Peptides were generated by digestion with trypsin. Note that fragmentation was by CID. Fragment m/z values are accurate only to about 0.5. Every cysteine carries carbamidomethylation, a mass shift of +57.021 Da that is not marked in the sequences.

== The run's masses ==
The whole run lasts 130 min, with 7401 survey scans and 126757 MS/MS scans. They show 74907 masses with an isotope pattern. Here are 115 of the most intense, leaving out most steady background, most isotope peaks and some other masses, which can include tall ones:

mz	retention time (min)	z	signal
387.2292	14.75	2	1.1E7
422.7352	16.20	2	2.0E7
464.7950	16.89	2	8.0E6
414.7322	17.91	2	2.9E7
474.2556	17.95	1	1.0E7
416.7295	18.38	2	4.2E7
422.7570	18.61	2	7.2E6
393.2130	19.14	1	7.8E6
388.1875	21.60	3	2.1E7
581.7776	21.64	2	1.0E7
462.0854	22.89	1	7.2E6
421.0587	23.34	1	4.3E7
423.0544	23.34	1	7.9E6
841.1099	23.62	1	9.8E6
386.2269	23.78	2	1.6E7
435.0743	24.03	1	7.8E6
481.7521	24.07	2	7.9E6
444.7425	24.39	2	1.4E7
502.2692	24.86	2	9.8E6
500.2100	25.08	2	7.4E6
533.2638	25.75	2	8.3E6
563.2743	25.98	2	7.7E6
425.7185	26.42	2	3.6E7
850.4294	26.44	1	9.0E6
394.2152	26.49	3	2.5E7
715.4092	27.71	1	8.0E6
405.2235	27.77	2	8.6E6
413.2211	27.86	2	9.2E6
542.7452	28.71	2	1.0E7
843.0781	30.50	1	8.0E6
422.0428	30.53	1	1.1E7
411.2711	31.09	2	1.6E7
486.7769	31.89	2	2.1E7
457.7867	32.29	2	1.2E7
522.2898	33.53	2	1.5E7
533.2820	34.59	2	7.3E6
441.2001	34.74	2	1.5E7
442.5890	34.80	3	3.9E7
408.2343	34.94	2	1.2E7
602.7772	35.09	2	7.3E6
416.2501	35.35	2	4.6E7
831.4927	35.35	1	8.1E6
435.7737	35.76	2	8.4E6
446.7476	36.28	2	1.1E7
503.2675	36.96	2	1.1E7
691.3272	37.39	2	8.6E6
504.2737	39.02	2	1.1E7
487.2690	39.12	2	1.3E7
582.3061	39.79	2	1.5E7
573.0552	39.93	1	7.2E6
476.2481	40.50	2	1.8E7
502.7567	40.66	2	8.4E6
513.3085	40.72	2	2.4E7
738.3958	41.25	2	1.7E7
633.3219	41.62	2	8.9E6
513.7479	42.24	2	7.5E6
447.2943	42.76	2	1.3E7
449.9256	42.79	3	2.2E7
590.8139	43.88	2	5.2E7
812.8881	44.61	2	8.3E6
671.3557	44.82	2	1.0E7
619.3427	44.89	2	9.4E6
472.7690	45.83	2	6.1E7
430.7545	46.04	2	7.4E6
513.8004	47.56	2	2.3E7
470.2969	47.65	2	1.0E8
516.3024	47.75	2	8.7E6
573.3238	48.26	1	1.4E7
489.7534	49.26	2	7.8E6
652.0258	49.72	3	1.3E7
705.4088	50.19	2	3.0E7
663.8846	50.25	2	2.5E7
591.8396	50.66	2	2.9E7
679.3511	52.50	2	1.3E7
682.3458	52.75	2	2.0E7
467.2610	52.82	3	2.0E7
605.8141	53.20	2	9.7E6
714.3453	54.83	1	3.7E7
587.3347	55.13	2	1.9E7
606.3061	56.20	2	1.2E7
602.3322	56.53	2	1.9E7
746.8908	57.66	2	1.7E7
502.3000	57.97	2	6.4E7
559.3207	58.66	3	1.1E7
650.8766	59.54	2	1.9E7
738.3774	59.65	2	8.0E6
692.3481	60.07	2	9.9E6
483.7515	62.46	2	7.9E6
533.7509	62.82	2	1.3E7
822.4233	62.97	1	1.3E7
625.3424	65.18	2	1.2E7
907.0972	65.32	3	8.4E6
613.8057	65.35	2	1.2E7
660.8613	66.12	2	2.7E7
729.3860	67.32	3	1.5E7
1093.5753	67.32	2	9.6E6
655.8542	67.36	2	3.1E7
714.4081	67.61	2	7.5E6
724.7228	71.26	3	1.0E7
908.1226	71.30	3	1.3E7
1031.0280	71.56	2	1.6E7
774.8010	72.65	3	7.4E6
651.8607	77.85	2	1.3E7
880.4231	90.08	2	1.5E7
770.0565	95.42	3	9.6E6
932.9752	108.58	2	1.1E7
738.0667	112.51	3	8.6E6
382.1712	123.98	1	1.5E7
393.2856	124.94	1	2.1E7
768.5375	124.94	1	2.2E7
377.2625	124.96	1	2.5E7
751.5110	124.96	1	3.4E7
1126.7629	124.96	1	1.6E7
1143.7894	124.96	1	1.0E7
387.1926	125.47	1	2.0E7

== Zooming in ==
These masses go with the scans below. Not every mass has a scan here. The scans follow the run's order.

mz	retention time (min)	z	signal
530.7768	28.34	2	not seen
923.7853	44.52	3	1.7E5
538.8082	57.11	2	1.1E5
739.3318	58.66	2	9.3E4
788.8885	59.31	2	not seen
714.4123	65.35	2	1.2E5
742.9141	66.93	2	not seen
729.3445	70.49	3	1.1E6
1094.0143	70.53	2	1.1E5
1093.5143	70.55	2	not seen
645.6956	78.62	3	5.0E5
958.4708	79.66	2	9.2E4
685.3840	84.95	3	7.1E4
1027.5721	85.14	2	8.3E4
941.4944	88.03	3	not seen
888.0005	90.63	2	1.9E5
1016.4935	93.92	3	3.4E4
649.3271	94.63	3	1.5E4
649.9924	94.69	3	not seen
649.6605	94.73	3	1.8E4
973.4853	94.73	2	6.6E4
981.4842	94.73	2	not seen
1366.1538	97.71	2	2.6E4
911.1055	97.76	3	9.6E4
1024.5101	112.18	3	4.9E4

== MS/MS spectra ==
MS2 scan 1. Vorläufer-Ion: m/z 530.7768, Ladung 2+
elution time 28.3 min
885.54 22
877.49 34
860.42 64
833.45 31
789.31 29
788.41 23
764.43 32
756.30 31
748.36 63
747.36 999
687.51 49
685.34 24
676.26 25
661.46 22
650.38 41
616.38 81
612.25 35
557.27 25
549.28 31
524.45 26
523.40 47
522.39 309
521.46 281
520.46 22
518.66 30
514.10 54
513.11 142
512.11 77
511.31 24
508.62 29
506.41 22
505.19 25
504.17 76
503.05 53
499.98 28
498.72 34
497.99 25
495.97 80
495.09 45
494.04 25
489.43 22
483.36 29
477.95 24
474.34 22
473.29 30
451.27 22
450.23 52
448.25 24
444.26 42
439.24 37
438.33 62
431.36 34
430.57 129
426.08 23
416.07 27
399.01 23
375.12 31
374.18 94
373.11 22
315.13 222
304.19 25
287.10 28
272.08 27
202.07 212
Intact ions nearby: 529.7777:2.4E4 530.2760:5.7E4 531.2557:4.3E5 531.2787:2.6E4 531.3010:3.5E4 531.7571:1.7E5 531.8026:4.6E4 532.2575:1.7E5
Proposed peptides:
  GDVTALQAER picked at isotope +1 (highly likely)
What each peak is: [(272.08, "b3"), (304.19, "y2"), (373.11, "b4"), (444.26, "b5"), (521.46, "precursor-H2O++"), (557.27, "b6"), (616.38, "y5"), (685.34, "b7"), (687.51, "y6"), (756.30, "b8"), (788.41, "y7"), (885.54, "b9")]

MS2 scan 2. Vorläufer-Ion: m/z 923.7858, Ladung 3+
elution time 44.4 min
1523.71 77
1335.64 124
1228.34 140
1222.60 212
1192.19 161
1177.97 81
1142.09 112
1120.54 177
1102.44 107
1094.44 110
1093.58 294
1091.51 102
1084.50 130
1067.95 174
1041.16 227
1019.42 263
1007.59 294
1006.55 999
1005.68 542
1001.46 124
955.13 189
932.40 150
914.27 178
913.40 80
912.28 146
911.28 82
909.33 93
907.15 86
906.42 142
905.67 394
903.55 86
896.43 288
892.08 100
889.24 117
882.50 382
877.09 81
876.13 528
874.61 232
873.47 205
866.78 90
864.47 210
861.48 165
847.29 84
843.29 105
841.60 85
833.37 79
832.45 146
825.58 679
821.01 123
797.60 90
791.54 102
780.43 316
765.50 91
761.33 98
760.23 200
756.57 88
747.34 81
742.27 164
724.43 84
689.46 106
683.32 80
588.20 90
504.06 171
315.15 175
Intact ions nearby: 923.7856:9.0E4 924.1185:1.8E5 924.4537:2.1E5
Proposed peptides:
  TADSAAATATASTPSATAESPEPPVATPAK (highly likely)
What each peak is: [(315.15, "y3"), (588.20, "b7"), (683.32, "y7"), (742.27, "b9-H2O"), (760.23, "b9"), (761.33, "b9 13C"), (765.50, "b18-H2O++"), (780.43, "y8"), (825.58, "y17++"), (843.29, "b10-H2O"), (861.48, "b10"), (873.47, "b20-H2O++"), (876.13, "y18++"), (882.50, "b20++"), (909.33, "y9"), (932.40, "b11"), (955.13, "y20++"), (1001.46, "b12-H2O"), (1005.68, "y21++"), (1006.55, "y10"), (1007.59, "y10 13C"), (1019.42, "b12"), (1041.16, "y22++"), (1091.51, "y23++"), (1093.58, "y11"), (1094.44, "y11 13C"), (1102.44, "b13-H2O"), (1120.54, "b13"), (1142.09, "b25++"), (1222.60, "y12"), (1228.34, "b27++")]

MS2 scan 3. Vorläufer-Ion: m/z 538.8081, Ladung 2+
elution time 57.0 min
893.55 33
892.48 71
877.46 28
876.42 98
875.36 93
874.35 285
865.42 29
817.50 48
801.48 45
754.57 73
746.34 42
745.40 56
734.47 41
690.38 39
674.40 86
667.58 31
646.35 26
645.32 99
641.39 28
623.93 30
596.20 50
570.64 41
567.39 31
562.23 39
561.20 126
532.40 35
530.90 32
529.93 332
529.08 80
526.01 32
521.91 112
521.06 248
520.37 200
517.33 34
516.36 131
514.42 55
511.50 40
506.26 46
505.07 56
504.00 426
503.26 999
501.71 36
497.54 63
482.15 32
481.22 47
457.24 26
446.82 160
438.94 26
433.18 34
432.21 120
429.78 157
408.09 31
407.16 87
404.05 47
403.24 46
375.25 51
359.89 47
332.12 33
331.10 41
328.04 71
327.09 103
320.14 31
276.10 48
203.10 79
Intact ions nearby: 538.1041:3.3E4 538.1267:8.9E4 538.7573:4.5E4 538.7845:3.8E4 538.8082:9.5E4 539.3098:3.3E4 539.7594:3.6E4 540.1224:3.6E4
Proposed peptides:
  ALFAIEGVTR (almost certain)
What each peak is: [(276.10, "y2"), (403.24, "b4"), (432.21, "y4"), (433.18, "y4 13C"), (446.82, "y8++"), (503.26, "y9++"), (516.36, "b5"), (517.33, "b5 13C"), (529.93, "precursor-H2O++"), (561.20, "y5"), (562.23, "y5 13C"), (645.32, "b6"), (646.35, "b6 13C"), (674.40, "y6"), (745.40, "y7"), (801.48, "b8"), (892.48, "y8"), (893.55, "y8 13C")]

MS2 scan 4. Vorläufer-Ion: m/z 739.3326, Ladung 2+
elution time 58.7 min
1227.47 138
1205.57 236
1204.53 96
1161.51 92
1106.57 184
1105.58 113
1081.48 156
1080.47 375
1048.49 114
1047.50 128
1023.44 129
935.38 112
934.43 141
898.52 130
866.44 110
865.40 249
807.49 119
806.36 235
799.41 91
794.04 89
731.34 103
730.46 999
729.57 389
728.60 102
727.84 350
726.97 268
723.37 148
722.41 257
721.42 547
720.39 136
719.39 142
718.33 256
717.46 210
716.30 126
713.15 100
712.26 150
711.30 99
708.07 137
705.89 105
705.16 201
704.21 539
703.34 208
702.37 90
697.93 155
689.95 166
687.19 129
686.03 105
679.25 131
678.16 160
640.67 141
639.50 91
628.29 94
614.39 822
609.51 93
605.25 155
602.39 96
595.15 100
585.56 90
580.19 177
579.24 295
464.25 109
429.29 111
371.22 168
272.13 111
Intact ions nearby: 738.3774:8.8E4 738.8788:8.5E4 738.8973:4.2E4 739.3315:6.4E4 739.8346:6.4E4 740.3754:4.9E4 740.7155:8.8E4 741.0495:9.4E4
Proposed peptides:
  SYFGGTFDEDAIR (highly likely)
What each peak is: [(595.15, "b6-H2O"), (614.39, "y11++"), (718.33, "y6"), (719.39, "y6 13C"), (730.46, "precursor-H2O++"), (865.40, "y7"), (866.44, "y7 13C"), (1023.44, "y9"), (1080.47, "y10"), (1081.48, "y10 13C"), (1227.47, "y11")]

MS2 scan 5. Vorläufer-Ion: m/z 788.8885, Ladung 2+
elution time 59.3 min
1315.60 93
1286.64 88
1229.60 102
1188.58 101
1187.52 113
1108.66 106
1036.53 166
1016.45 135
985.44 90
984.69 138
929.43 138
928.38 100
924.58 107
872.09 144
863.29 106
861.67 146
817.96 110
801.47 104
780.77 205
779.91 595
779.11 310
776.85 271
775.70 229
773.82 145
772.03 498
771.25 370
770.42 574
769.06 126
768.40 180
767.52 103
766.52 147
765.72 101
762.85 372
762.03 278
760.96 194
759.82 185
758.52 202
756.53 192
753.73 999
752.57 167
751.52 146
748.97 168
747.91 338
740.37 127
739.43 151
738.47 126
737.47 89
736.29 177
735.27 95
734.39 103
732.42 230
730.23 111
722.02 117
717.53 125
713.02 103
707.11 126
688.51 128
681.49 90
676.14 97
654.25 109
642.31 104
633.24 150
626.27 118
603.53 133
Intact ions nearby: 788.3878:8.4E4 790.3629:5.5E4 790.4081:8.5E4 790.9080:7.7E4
Proposed peptides:
  CEVEEQLQNVLSK picked at isotope +1 (more likely than not)
What each peak is: [(688.51, "y6"), (779.11, "precursor-H2O++"), (801.47, "y7"), (929.43, "y8"), (1016.45, "b8"), (1187.52, "y10"), (1188.58, "y10 13C"), (1229.60, "b10"), (1286.64, "y11")]

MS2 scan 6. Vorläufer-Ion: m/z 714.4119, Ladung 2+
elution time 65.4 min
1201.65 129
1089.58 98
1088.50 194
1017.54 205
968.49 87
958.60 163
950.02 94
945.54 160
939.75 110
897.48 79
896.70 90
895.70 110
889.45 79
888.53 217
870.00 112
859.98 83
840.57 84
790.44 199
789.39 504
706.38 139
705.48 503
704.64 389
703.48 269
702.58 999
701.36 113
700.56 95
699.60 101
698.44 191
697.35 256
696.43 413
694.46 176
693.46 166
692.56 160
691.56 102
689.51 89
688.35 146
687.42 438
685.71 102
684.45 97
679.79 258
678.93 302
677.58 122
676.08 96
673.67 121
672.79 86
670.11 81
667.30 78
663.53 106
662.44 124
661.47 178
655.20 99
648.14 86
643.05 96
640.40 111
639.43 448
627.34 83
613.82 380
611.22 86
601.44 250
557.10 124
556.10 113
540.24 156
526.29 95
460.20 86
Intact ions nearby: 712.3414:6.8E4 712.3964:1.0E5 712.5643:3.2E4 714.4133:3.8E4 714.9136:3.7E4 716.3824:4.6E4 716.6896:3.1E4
Proposed peptides:
  ILIAEVPTMAIEK (almost certain)
What each peak is: [(460.20, "y4"), (540.24, "b5"), (601.44, "y11++"), (639.43, "b6"), (640.40, "b6 13C"), (705.48, "precursor-H2O++"), (789.39, "y7"), (790.44, "y7 13C"), (888.53, "y8"), (889.45, "y8 13C"), (968.49, "b9"), (1017.54, "y9"), (1088.50, "y10"), (1089.58, "y10 13C"), (1201.65, "y11")]

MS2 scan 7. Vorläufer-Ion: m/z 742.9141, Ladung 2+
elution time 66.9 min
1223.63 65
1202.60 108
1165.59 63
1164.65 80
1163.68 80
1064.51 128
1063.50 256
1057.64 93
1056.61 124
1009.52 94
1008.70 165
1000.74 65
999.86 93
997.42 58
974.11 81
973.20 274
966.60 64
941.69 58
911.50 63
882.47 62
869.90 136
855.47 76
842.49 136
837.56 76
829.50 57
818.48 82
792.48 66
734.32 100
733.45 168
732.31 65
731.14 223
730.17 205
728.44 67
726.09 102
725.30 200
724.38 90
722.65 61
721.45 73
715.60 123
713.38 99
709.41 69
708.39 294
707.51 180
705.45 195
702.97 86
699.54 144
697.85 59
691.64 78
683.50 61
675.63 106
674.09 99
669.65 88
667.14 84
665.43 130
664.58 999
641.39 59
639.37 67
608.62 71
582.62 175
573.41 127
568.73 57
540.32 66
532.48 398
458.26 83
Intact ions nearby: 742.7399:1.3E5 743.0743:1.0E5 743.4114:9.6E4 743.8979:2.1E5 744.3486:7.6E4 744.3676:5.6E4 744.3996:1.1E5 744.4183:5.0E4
Proposed peptides:
  ESIVDVEGVVTLPK (highly likely)
What each peak is: [(458.26, "y4"), (540.32, "y5-NH3"), (639.37, "y6-NH3"), (713.38, "y7"), (829.50, "b8"), (842.49, "y8"), (941.69, "y9"), (1056.61, "y10"), (1057.64, "y10 13C"), (1223.63, "b12-H2O")]

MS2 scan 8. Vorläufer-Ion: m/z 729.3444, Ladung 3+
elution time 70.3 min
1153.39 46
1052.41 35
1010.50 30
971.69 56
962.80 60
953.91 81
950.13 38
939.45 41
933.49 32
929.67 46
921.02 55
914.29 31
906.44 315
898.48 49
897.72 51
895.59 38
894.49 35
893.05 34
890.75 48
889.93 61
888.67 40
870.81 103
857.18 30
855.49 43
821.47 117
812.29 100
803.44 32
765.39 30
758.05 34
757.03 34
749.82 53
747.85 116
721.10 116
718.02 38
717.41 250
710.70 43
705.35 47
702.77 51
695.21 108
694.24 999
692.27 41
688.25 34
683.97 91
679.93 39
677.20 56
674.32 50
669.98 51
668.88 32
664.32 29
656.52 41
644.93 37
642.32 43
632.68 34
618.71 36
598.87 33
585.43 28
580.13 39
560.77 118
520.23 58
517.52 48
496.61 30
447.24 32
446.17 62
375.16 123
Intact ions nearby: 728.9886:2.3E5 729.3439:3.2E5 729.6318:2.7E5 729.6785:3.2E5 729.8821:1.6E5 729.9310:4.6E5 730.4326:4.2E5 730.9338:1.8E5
Proposed peptides:
  DDVATAEHAAATTEEEVASLR (almost certain)
What each peak is: [(375.16, "y3"), (446.17, "y4"), (692.27, "b14++"), (747.85, "b15-H2O++"), (803.44, "y7"), (812.29, "b16-H2O++"), (821.47, "b16++"), (870.81, "b17++"), (906.44, "b18++"), (1052.41, "b11"), (1153.39, "b12")]

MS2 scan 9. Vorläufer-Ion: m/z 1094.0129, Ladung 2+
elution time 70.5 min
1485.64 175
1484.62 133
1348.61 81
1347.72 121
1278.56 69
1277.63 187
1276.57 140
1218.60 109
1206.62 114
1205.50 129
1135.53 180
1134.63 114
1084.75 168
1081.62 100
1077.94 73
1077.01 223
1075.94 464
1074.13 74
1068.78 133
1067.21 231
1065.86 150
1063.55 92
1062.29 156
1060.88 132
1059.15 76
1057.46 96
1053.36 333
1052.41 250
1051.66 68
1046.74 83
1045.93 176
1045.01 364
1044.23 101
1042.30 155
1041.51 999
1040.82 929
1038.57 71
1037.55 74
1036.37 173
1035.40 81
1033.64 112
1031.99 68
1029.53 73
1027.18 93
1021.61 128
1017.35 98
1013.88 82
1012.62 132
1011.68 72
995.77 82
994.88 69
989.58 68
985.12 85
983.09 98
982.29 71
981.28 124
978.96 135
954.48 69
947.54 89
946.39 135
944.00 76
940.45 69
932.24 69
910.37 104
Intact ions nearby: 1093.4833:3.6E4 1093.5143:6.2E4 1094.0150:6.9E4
Proposed peptides:
  DDVATAEHAAATTEEEVASLR picked at isotope +1 (highly likely)
What each peak is: [(910.37, "b9"), (932.24, "y8"), (981.28, "b10"), (982.29, "b10 13C"), (1033.64, "y9"), (1052.41, "b11"), (1084.75, "precursor-H2O++"), (1134.63, "y10"), (1135.53, "b12-H2O"), (1205.50, "y11"), (1206.62, "y11 13C"), (1276.57, "y12"), (1347.72, "y13"), (1348.61, "y13 13C"), (1484.62, "y14")]

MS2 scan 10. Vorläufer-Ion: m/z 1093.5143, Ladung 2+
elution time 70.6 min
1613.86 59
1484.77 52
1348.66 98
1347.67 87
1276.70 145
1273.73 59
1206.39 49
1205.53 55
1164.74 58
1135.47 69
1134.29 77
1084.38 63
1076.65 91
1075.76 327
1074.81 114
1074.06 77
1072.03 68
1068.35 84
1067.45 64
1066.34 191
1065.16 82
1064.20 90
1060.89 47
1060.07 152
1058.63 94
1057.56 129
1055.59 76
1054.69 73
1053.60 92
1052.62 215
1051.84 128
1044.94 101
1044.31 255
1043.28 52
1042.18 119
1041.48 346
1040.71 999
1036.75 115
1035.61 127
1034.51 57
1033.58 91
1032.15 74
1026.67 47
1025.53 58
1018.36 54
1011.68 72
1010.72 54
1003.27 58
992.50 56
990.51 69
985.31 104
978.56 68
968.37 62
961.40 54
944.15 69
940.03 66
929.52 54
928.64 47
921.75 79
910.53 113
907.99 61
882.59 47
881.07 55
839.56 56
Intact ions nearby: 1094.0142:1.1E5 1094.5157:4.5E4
Proposed peptides:
  DDVATAEHAAATTEEEVASLR (almost certain)
What each peak is: [(839.56, "b8"), (882.59, "a9"), (910.53, "b9"), (978.56, "y19++"), (1033.58, "y9"), (1052.62, "b11"), (1053.60, "b11 13C"), (1205.53, "y11"), (1206.39, "y11 13C"), (1276.70, "y12"), (1347.67, "y13"), (1613.86, "y15")]

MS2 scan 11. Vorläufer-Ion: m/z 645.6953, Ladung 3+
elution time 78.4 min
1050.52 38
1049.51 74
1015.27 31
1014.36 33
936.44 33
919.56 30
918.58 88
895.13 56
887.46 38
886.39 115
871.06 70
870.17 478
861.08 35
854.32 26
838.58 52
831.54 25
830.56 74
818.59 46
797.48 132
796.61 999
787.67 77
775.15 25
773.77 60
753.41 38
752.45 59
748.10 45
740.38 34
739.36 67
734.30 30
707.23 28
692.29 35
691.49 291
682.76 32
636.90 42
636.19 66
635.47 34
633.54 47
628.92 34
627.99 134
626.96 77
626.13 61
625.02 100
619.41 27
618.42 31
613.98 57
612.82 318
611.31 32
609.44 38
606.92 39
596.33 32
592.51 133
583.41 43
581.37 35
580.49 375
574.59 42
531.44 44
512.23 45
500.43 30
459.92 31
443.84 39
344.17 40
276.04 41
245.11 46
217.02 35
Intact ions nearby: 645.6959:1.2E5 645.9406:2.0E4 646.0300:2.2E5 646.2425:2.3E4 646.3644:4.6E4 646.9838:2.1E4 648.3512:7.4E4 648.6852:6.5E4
Proposed peptides:
  VPFPLPTPSIFNLDHIK (almost certain)
What each peak is: [(344.17, "b3"), (512.23, "y4"), (580.49, "y15+++"), (592.51, "y10++"), (612.82, "y16+++"), (691.49, "y12++"), (734.30, "b7-H2O"), (739.36, "y6"), (740.38, "y6 13C"), (752.45, "b7"), (796.61, "y14++"), (870.17, "y15++"), (886.39, "y7"), (887.46, "y7 13C"), (918.58, "y16++"), (936.44, "b9"), (1049.51, "b10"), (1050.52, "b10 13C")]

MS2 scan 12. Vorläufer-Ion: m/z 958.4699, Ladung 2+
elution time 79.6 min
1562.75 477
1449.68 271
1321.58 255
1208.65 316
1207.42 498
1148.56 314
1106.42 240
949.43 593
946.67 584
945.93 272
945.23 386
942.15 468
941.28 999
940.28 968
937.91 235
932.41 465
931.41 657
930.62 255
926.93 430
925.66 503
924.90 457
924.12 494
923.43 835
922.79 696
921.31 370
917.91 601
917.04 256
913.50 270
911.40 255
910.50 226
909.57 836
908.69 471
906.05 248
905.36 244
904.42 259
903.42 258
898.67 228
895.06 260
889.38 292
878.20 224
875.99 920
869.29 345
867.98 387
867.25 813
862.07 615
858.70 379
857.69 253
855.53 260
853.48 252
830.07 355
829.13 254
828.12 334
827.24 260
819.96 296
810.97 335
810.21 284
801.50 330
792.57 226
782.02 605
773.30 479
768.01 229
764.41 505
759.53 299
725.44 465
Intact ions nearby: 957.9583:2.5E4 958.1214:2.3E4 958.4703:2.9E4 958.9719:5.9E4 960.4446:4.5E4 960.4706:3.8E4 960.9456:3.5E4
Proposed peptides:
  LGSPLSWEHVTNQIGMF (almost certain)
What each peak is: [(810.21, "y7"), (830.07, "y14++"), (909.57, "y8"), (910.50, "y8 13C"), (949.43, "precursor-H2O++"), (1106.42, "b10"), (1207.42, "b11"), (1321.58, "b12"), (1449.68, "b13"), (1562.75, "b14")]

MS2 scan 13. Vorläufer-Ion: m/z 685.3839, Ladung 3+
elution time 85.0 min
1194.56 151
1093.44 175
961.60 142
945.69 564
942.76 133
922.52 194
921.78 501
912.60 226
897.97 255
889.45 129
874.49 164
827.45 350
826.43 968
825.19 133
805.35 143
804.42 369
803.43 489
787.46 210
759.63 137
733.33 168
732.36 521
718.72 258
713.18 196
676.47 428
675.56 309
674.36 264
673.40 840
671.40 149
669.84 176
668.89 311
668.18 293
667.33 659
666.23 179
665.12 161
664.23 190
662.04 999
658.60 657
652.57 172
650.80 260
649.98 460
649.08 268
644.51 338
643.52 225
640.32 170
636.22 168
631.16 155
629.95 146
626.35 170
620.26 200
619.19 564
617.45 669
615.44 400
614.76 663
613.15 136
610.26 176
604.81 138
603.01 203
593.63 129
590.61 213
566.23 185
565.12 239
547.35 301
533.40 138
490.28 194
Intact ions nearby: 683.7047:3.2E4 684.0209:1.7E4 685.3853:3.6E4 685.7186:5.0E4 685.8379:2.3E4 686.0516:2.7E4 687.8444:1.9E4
Proposed peptides:
  VIGGDISAIPGISAALEETIK (almost certain)
What each peak is: [(490.28, "y4"), (547.35, "b12++"), (614.76, "y12++"), (617.45, "b14-H2O++"), (619.19, "y5"), (620.26, "y5 13C"), (626.35, "b14++"), (662.04, "b15++"), (671.40, "y13++"), (713.18, "b8"), (718.72, "b16++"), (732.36, "y6"), (733.33, "y6 13C"), (803.43, "y7"), (826.43, "b9"), (827.45, "b9 13C"), (874.49, "y8"), (897.97, "b19++"), (921.78, "y19++"), (945.69, "b20-H2O++"), (961.60, "y9"), (1093.44, "b12")]

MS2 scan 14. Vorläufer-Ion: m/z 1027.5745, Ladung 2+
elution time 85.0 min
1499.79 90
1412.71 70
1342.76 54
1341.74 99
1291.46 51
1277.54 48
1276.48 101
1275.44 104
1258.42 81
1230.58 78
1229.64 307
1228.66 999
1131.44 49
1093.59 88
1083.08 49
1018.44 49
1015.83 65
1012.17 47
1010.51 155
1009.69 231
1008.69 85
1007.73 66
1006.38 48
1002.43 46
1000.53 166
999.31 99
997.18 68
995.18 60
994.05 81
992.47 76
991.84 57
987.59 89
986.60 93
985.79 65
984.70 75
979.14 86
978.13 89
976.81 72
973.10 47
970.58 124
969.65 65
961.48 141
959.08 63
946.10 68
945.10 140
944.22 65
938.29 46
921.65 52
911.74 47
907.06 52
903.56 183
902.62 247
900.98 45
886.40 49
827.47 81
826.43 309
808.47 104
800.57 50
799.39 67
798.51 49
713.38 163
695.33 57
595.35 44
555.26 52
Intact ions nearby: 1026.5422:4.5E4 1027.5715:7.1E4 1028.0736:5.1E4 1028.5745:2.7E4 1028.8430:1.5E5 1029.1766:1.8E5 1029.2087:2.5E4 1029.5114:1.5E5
The same neutral mass as scan 13, at another charge and at about the same time. The peaks in common include that scan's b8, b9, b12, y9 and y19++.
Proposed peptides:
  VIGGDISAIPGISAALEETIK (highly likely)
What each peak is: [(555.26, "b6"), (695.33, "b8-H2O"), (713.38, "b8"), (808.47, "b9-H2O"), (826.43, "b9"), (827.47, "b9 13C"), (921.65, "y19++"), (961.48, "y9"), (978.13, "y20++"), (1093.59, "b12"), (1228.66, "y12"), (1229.64, "y12 13C"), (1341.74, "y13"), (1342.76, "y13 13C"), (1412.71, "y14"), (1499.79, "y15")]

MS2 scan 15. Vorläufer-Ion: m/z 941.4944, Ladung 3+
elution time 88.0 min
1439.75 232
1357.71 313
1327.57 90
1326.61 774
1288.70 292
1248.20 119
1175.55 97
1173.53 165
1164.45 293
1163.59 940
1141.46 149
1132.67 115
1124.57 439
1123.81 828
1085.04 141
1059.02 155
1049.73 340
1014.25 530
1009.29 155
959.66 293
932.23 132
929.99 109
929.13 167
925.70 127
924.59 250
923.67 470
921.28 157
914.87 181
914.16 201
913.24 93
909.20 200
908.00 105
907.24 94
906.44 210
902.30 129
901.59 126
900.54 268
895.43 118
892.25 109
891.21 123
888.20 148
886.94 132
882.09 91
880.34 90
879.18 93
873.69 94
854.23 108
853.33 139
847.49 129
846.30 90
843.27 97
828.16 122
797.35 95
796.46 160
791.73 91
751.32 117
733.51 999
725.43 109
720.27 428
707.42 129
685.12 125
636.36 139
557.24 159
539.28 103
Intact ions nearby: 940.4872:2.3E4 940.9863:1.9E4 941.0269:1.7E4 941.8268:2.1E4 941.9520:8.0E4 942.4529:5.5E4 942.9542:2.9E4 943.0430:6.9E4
Proposed peptides:
  DLVAAALAAGEFDLPPPPPAPAAEEPAPK (highly likely)
What each peak is: [(636.36, "b7-H2O or y13++"), (685.12, "y14++"), (707.42, "b8-H2O"), (725.43, "b8"), (733.51, "y15++"), (796.46, "b9"), (797.35, "b9 13C"), (847.49, "y17++"), (853.33, "b10"), (873.69, "b18++"), (921.28, "y18++"), (1014.25, "y20++"), (1049.73, "y21++"), (1085.04, "y22++"), (1132.67, "b24-H2O++ or y23-H2O++"), (1141.46, "y23++ or b24++"), (1248.20, "y26++"), (1357.71, "b14")]

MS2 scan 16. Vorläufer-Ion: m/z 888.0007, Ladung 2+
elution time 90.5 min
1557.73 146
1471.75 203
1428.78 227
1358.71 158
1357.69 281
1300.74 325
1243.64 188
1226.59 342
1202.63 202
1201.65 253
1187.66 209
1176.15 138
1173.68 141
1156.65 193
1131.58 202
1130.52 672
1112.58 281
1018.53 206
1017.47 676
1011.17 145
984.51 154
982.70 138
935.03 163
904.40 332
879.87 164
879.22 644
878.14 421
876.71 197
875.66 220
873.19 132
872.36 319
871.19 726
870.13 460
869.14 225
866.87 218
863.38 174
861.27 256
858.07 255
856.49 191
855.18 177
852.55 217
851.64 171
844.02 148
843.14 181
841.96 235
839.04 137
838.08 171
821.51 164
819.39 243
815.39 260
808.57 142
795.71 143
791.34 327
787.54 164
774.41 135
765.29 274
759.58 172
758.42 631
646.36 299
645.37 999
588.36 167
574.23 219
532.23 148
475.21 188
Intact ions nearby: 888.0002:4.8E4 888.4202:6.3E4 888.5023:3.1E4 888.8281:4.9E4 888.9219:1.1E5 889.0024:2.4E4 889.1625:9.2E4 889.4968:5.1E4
Proposed peptides:
  FQRLGRNVSDAIASLK (about even)
  LPALHILNAGSNQLTGR (less likely)
What each peak is (best match): [(574.23, "a5"), (758.42, "b6"), (759.58, "b6 13C"), (879.22, "precursor-H2O++"), (1017.47, "y10"), (1018.53, "y10 13C"), (1173.68, "y11"), (1226.59, "b11-H2O"), (1357.69, "b12"), (1358.71, "b12 13C"), (1428.78, "b13")]

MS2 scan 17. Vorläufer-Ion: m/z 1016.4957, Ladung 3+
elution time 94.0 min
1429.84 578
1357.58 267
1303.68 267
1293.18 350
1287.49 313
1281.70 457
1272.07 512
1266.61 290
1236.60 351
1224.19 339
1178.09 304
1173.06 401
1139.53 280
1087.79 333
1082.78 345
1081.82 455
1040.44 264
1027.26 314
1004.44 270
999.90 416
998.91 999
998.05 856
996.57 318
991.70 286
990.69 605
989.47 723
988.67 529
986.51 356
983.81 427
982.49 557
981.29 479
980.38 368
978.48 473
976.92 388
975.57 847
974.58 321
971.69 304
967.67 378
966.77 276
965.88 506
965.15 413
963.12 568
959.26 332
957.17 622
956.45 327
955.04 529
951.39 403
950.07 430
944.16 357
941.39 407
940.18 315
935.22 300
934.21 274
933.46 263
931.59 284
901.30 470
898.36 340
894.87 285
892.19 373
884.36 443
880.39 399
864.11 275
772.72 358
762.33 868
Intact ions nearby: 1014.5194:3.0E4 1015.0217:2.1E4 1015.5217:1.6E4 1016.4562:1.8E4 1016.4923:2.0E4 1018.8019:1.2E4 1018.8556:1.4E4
Proposed peptides:
  FENIPLGLAYYGFQEYTTSNYLESVK picked at isotope +1 (about even)
What each peak is: [(884.36, "b8"), (965.15, "y16++"), (1004.44, "b17++"), (1040.44, "y9"), (1081.82, "y18++"), (1236.60, "b21++"), (1272.07, "y22++"), (1281.70, "b11"), (1293.18, "b22++"), (1357.58, "b23++")]

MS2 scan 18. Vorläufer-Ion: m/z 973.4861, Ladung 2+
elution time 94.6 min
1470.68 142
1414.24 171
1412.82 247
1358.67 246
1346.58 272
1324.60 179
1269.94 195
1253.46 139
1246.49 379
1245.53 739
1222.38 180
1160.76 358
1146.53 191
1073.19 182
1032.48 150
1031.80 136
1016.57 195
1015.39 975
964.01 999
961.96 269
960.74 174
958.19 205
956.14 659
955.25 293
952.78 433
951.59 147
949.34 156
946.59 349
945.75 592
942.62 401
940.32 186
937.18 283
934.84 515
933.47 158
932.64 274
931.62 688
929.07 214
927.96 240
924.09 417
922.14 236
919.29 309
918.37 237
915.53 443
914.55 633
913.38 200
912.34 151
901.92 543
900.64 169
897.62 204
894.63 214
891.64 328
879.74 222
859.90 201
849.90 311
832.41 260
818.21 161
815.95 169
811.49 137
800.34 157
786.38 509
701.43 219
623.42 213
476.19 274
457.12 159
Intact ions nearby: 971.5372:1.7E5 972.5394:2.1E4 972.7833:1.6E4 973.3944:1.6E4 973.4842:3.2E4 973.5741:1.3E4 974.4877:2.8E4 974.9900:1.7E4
Proposed peptides:
  EVMDLIMVTQYFDTIK (almost certain)
What each peak is: [(457.12, "b4-H2O"), (476.19, "y4"), (623.42, "y5 or y10++"), (701.43, "b6"), (786.38, "y6"), (832.41, "b7"), (913.38, "b8-H2O"), (914.55, "y7"), (915.53, "y7 13C"), (931.62, "b8"), (932.64, "b8 13C"), (964.01, "precursor-H2O++"), (1015.39, "y8"), (1016.57, "y8 13C"), (1032.48, "b9"), (1160.76, "b10"), (1245.53, "y10"), (1246.49, "y10 13C"), (1358.67, "y11"), (1470.68, "b12")]

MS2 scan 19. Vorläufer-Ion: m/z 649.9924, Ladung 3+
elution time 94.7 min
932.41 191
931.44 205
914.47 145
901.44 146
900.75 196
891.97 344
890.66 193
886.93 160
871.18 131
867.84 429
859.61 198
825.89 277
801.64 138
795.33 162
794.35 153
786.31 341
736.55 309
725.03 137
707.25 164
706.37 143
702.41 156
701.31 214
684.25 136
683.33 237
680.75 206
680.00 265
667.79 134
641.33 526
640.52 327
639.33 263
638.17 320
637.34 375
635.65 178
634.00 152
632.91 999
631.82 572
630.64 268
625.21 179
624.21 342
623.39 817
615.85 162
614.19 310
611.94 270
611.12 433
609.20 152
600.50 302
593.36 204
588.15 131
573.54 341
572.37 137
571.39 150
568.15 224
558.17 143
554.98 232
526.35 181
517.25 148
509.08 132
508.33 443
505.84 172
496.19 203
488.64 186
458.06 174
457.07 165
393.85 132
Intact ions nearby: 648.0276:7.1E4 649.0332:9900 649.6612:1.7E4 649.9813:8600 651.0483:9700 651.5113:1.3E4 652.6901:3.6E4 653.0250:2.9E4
Proposed peptides:
  EVMDLIMVTQYFDTIK picked at isotope +2 (almost certain)
What each peak is: [(508.33, "y8++"), (588.15, "b5"), (623.39, "y5"), (624.21, "y5 13C"), (680.00, "y11++"), (683.33, "b6-H2O"), (684.25, "b6-H2O 13C"), (701.31, "b6"), (736.55, "y12++"), (786.31, "y6"), (859.61, "y14++"), (914.47, "y7"), (931.44, "b8")]

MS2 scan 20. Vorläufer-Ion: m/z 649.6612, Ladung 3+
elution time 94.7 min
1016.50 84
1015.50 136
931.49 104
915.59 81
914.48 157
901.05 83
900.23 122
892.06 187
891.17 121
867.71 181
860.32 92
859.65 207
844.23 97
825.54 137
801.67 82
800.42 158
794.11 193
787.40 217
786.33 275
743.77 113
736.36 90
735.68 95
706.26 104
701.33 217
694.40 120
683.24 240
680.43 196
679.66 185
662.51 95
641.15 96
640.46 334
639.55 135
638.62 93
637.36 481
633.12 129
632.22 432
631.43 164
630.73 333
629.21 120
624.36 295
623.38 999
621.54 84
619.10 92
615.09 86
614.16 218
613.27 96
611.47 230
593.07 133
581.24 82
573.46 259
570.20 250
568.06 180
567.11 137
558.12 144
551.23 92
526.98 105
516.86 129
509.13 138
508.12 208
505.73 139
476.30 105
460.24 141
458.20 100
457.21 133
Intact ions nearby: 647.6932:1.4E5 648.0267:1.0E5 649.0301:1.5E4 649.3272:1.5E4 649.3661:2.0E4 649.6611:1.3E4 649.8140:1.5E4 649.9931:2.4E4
Proposed peptides:
  EVMDLIMVTQYFDTIK picked at isotope +1 (almost certain)
What each peak is: [(476.30, "y4"), (516.86, "b9++"), (623.38, "y5"), (624.36, "y5 13C"), (662.51, "b11++"), (701.33, "b6"), (786.33, "y6"), (794.11, "y13++"), (859.65, "y14++"), (914.48, "y7"), (915.59, "y7 13C"), (931.49, "b8"), (1015.50, "y8"), (1016.50, "y8 13C")]

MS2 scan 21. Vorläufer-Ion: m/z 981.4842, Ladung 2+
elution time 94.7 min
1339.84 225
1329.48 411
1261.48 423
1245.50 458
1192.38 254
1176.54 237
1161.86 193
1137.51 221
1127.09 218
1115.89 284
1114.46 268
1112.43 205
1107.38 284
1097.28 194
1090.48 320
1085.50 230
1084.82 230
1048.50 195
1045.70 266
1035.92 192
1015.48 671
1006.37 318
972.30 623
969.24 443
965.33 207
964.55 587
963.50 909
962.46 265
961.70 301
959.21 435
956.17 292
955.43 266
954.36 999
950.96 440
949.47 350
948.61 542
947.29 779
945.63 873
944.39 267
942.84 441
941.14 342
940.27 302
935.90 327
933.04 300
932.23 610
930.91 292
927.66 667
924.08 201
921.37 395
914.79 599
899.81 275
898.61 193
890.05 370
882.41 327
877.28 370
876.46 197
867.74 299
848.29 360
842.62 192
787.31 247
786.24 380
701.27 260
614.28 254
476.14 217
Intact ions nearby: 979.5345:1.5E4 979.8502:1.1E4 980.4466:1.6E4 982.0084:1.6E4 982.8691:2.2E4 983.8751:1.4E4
Against scan 18, the neutral mass is about 16.00 Da heavier. The peaks in common include scan 18's b6, y4, y6 and y8. Moved by the same mass: scan 18's b7 to 848.29, b8 to 947.29, b9 to 1048.50, b10 to 1176.54, y10 to 1261.48.
Proposed peptides:
  EVMDLIM(ox)VTQYFDTIK (highly likely)
  EVM(ox)DLIMVTQYFDTIK (less likely)
What each peak is (best match): [(476.14, "y4"), (701.27, "b6"), (786.24, "y6"), (787.31, "y6 13C"), (848.29, "b7"), (947.29, "b8"), (972.30, "precursor-H2O++"), (1015.48, "y8"), (1048.50, "b9"), (1114.46, "y9"), (1176.54, "b10"), (1261.48, "y10")]

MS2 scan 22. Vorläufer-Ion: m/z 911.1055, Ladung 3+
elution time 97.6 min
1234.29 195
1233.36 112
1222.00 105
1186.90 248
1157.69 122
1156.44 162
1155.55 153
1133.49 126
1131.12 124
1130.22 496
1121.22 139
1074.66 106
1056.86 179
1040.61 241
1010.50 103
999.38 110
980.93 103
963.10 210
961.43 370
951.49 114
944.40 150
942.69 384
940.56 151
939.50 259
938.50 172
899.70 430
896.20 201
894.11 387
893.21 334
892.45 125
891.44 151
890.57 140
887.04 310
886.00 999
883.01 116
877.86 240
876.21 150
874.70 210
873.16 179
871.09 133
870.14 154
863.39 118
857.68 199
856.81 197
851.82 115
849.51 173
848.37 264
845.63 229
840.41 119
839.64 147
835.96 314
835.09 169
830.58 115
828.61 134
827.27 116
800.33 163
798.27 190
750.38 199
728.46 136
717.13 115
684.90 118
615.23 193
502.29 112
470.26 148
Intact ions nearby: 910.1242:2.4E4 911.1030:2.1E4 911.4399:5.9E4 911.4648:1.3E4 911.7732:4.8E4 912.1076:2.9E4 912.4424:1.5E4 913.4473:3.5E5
Proposed peptides:
  (ac)-TSNQFDLLGDVDNDDPSQLLAAAAAK (almost certain)
What each peak is: [(502.29, "y6"), (615.23, "y7"), (728.46, "y8"), (750.38, "y15++"), (848.37, "b7"), (849.51, "b7 13C"), (857.68, "y17++"), (886.00, "y18++"), (938.50, "b17++"), (942.69, "y19++"), (944.40, "b8-NH3"), (961.43, "b8"), (1040.61, "y11"), (1130.22, "y22++"), (1133.49, "b10"), (1155.55, "y12"), (1222.00, "b23++")]

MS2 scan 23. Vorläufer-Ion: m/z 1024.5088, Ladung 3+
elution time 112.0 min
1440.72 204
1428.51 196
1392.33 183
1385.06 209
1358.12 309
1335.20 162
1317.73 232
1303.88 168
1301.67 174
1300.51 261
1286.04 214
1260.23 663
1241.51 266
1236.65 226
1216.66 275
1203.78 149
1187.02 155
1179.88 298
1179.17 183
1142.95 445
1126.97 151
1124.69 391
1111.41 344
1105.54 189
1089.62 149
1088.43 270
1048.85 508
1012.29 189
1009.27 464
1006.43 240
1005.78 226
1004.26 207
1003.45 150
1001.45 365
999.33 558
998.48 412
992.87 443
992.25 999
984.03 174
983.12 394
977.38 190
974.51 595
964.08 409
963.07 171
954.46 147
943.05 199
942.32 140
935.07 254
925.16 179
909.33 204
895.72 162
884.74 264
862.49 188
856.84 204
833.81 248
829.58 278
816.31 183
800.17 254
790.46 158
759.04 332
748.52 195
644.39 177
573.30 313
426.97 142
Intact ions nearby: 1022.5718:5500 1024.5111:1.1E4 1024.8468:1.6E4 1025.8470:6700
Proposed peptides:
  (ac)-TTLNQFDLLGDVDNDDPSQLLAAAAAAAAK (highly likely)
What each peak is: [(573.30, "y7"), (644.39, "y8"), (790.46, "y17-H2O++"), (856.84, "y18++"), (862.49, "b7"), (964.08, "y20++"), (992.25, "y21++"), (1048.85, "y22++"), (1088.43, "b9"), (1089.62, "b9 13C"), (1105.54, "y23++"), (1179.17, "b21++"), (1236.65, "y25++ or y14-NH3"), (1286.04, "b24++"), (1300.51, "y26++"), (1358.12, "y27++"), (1392.33, "b27++")]

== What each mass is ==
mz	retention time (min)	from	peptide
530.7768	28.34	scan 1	GDVTALQAER picked at isotope +1
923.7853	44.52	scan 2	TADSAAATATASTPSATAESPEPPVATPAK
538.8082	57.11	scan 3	ALFAIEGVTR
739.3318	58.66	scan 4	SYFGGTFDEDAIR
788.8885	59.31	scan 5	CEVEEQLQNVLSK picked at isotope +1 (uncertain)
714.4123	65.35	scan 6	ILIAEVPTMAIEK
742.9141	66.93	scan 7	ESIVDVEGVVTLPK
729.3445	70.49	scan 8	DDVATAEHAAATTEEEVASLR
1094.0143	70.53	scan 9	DDVATAEHAAATTEEEVASLR picked at isotope +1
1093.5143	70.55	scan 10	DDVATAEHAAATTEEEVASLR
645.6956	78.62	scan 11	VPFPLPTPSIFNLDHIK
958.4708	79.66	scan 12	LGSPLSWEHVTNQIGMF
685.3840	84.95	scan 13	VIGGDISAIPGISAALEETIK
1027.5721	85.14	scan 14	VIGGDISAIPGISAALEETIK
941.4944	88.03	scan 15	DLVAAALAAGEFDLPPPPPAPAAEEPAPK
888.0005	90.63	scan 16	FQRLGRNVSDAIASLK (uncertain)
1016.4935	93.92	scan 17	FENIPLGLAYYGFQEYTTSNYLESVK picked at isotope +1 (uncertain)
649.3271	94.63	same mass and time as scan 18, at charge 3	EVMDLIMVTQYFDTIK
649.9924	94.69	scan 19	EVMDLIMVTQYFDTIK picked at isotope +2
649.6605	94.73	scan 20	EVMDLIMVTQYFDTIK picked at isotope +1
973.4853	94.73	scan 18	EVMDLIMVTQYFDTIK
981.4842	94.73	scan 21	EVMDLIM(ox)VTQYFDTIK (site uncertain)
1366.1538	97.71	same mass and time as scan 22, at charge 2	(ac)-TSNQFDLLGDVDNDDPSQLLAAAAAK
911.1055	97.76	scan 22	(ac)-TSNQFDLLGDVDNDDPSQLLAAAAAK
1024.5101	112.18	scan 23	(ac)-TTLNQFDLLGDVDNDDPSQLLAAAAAAAAK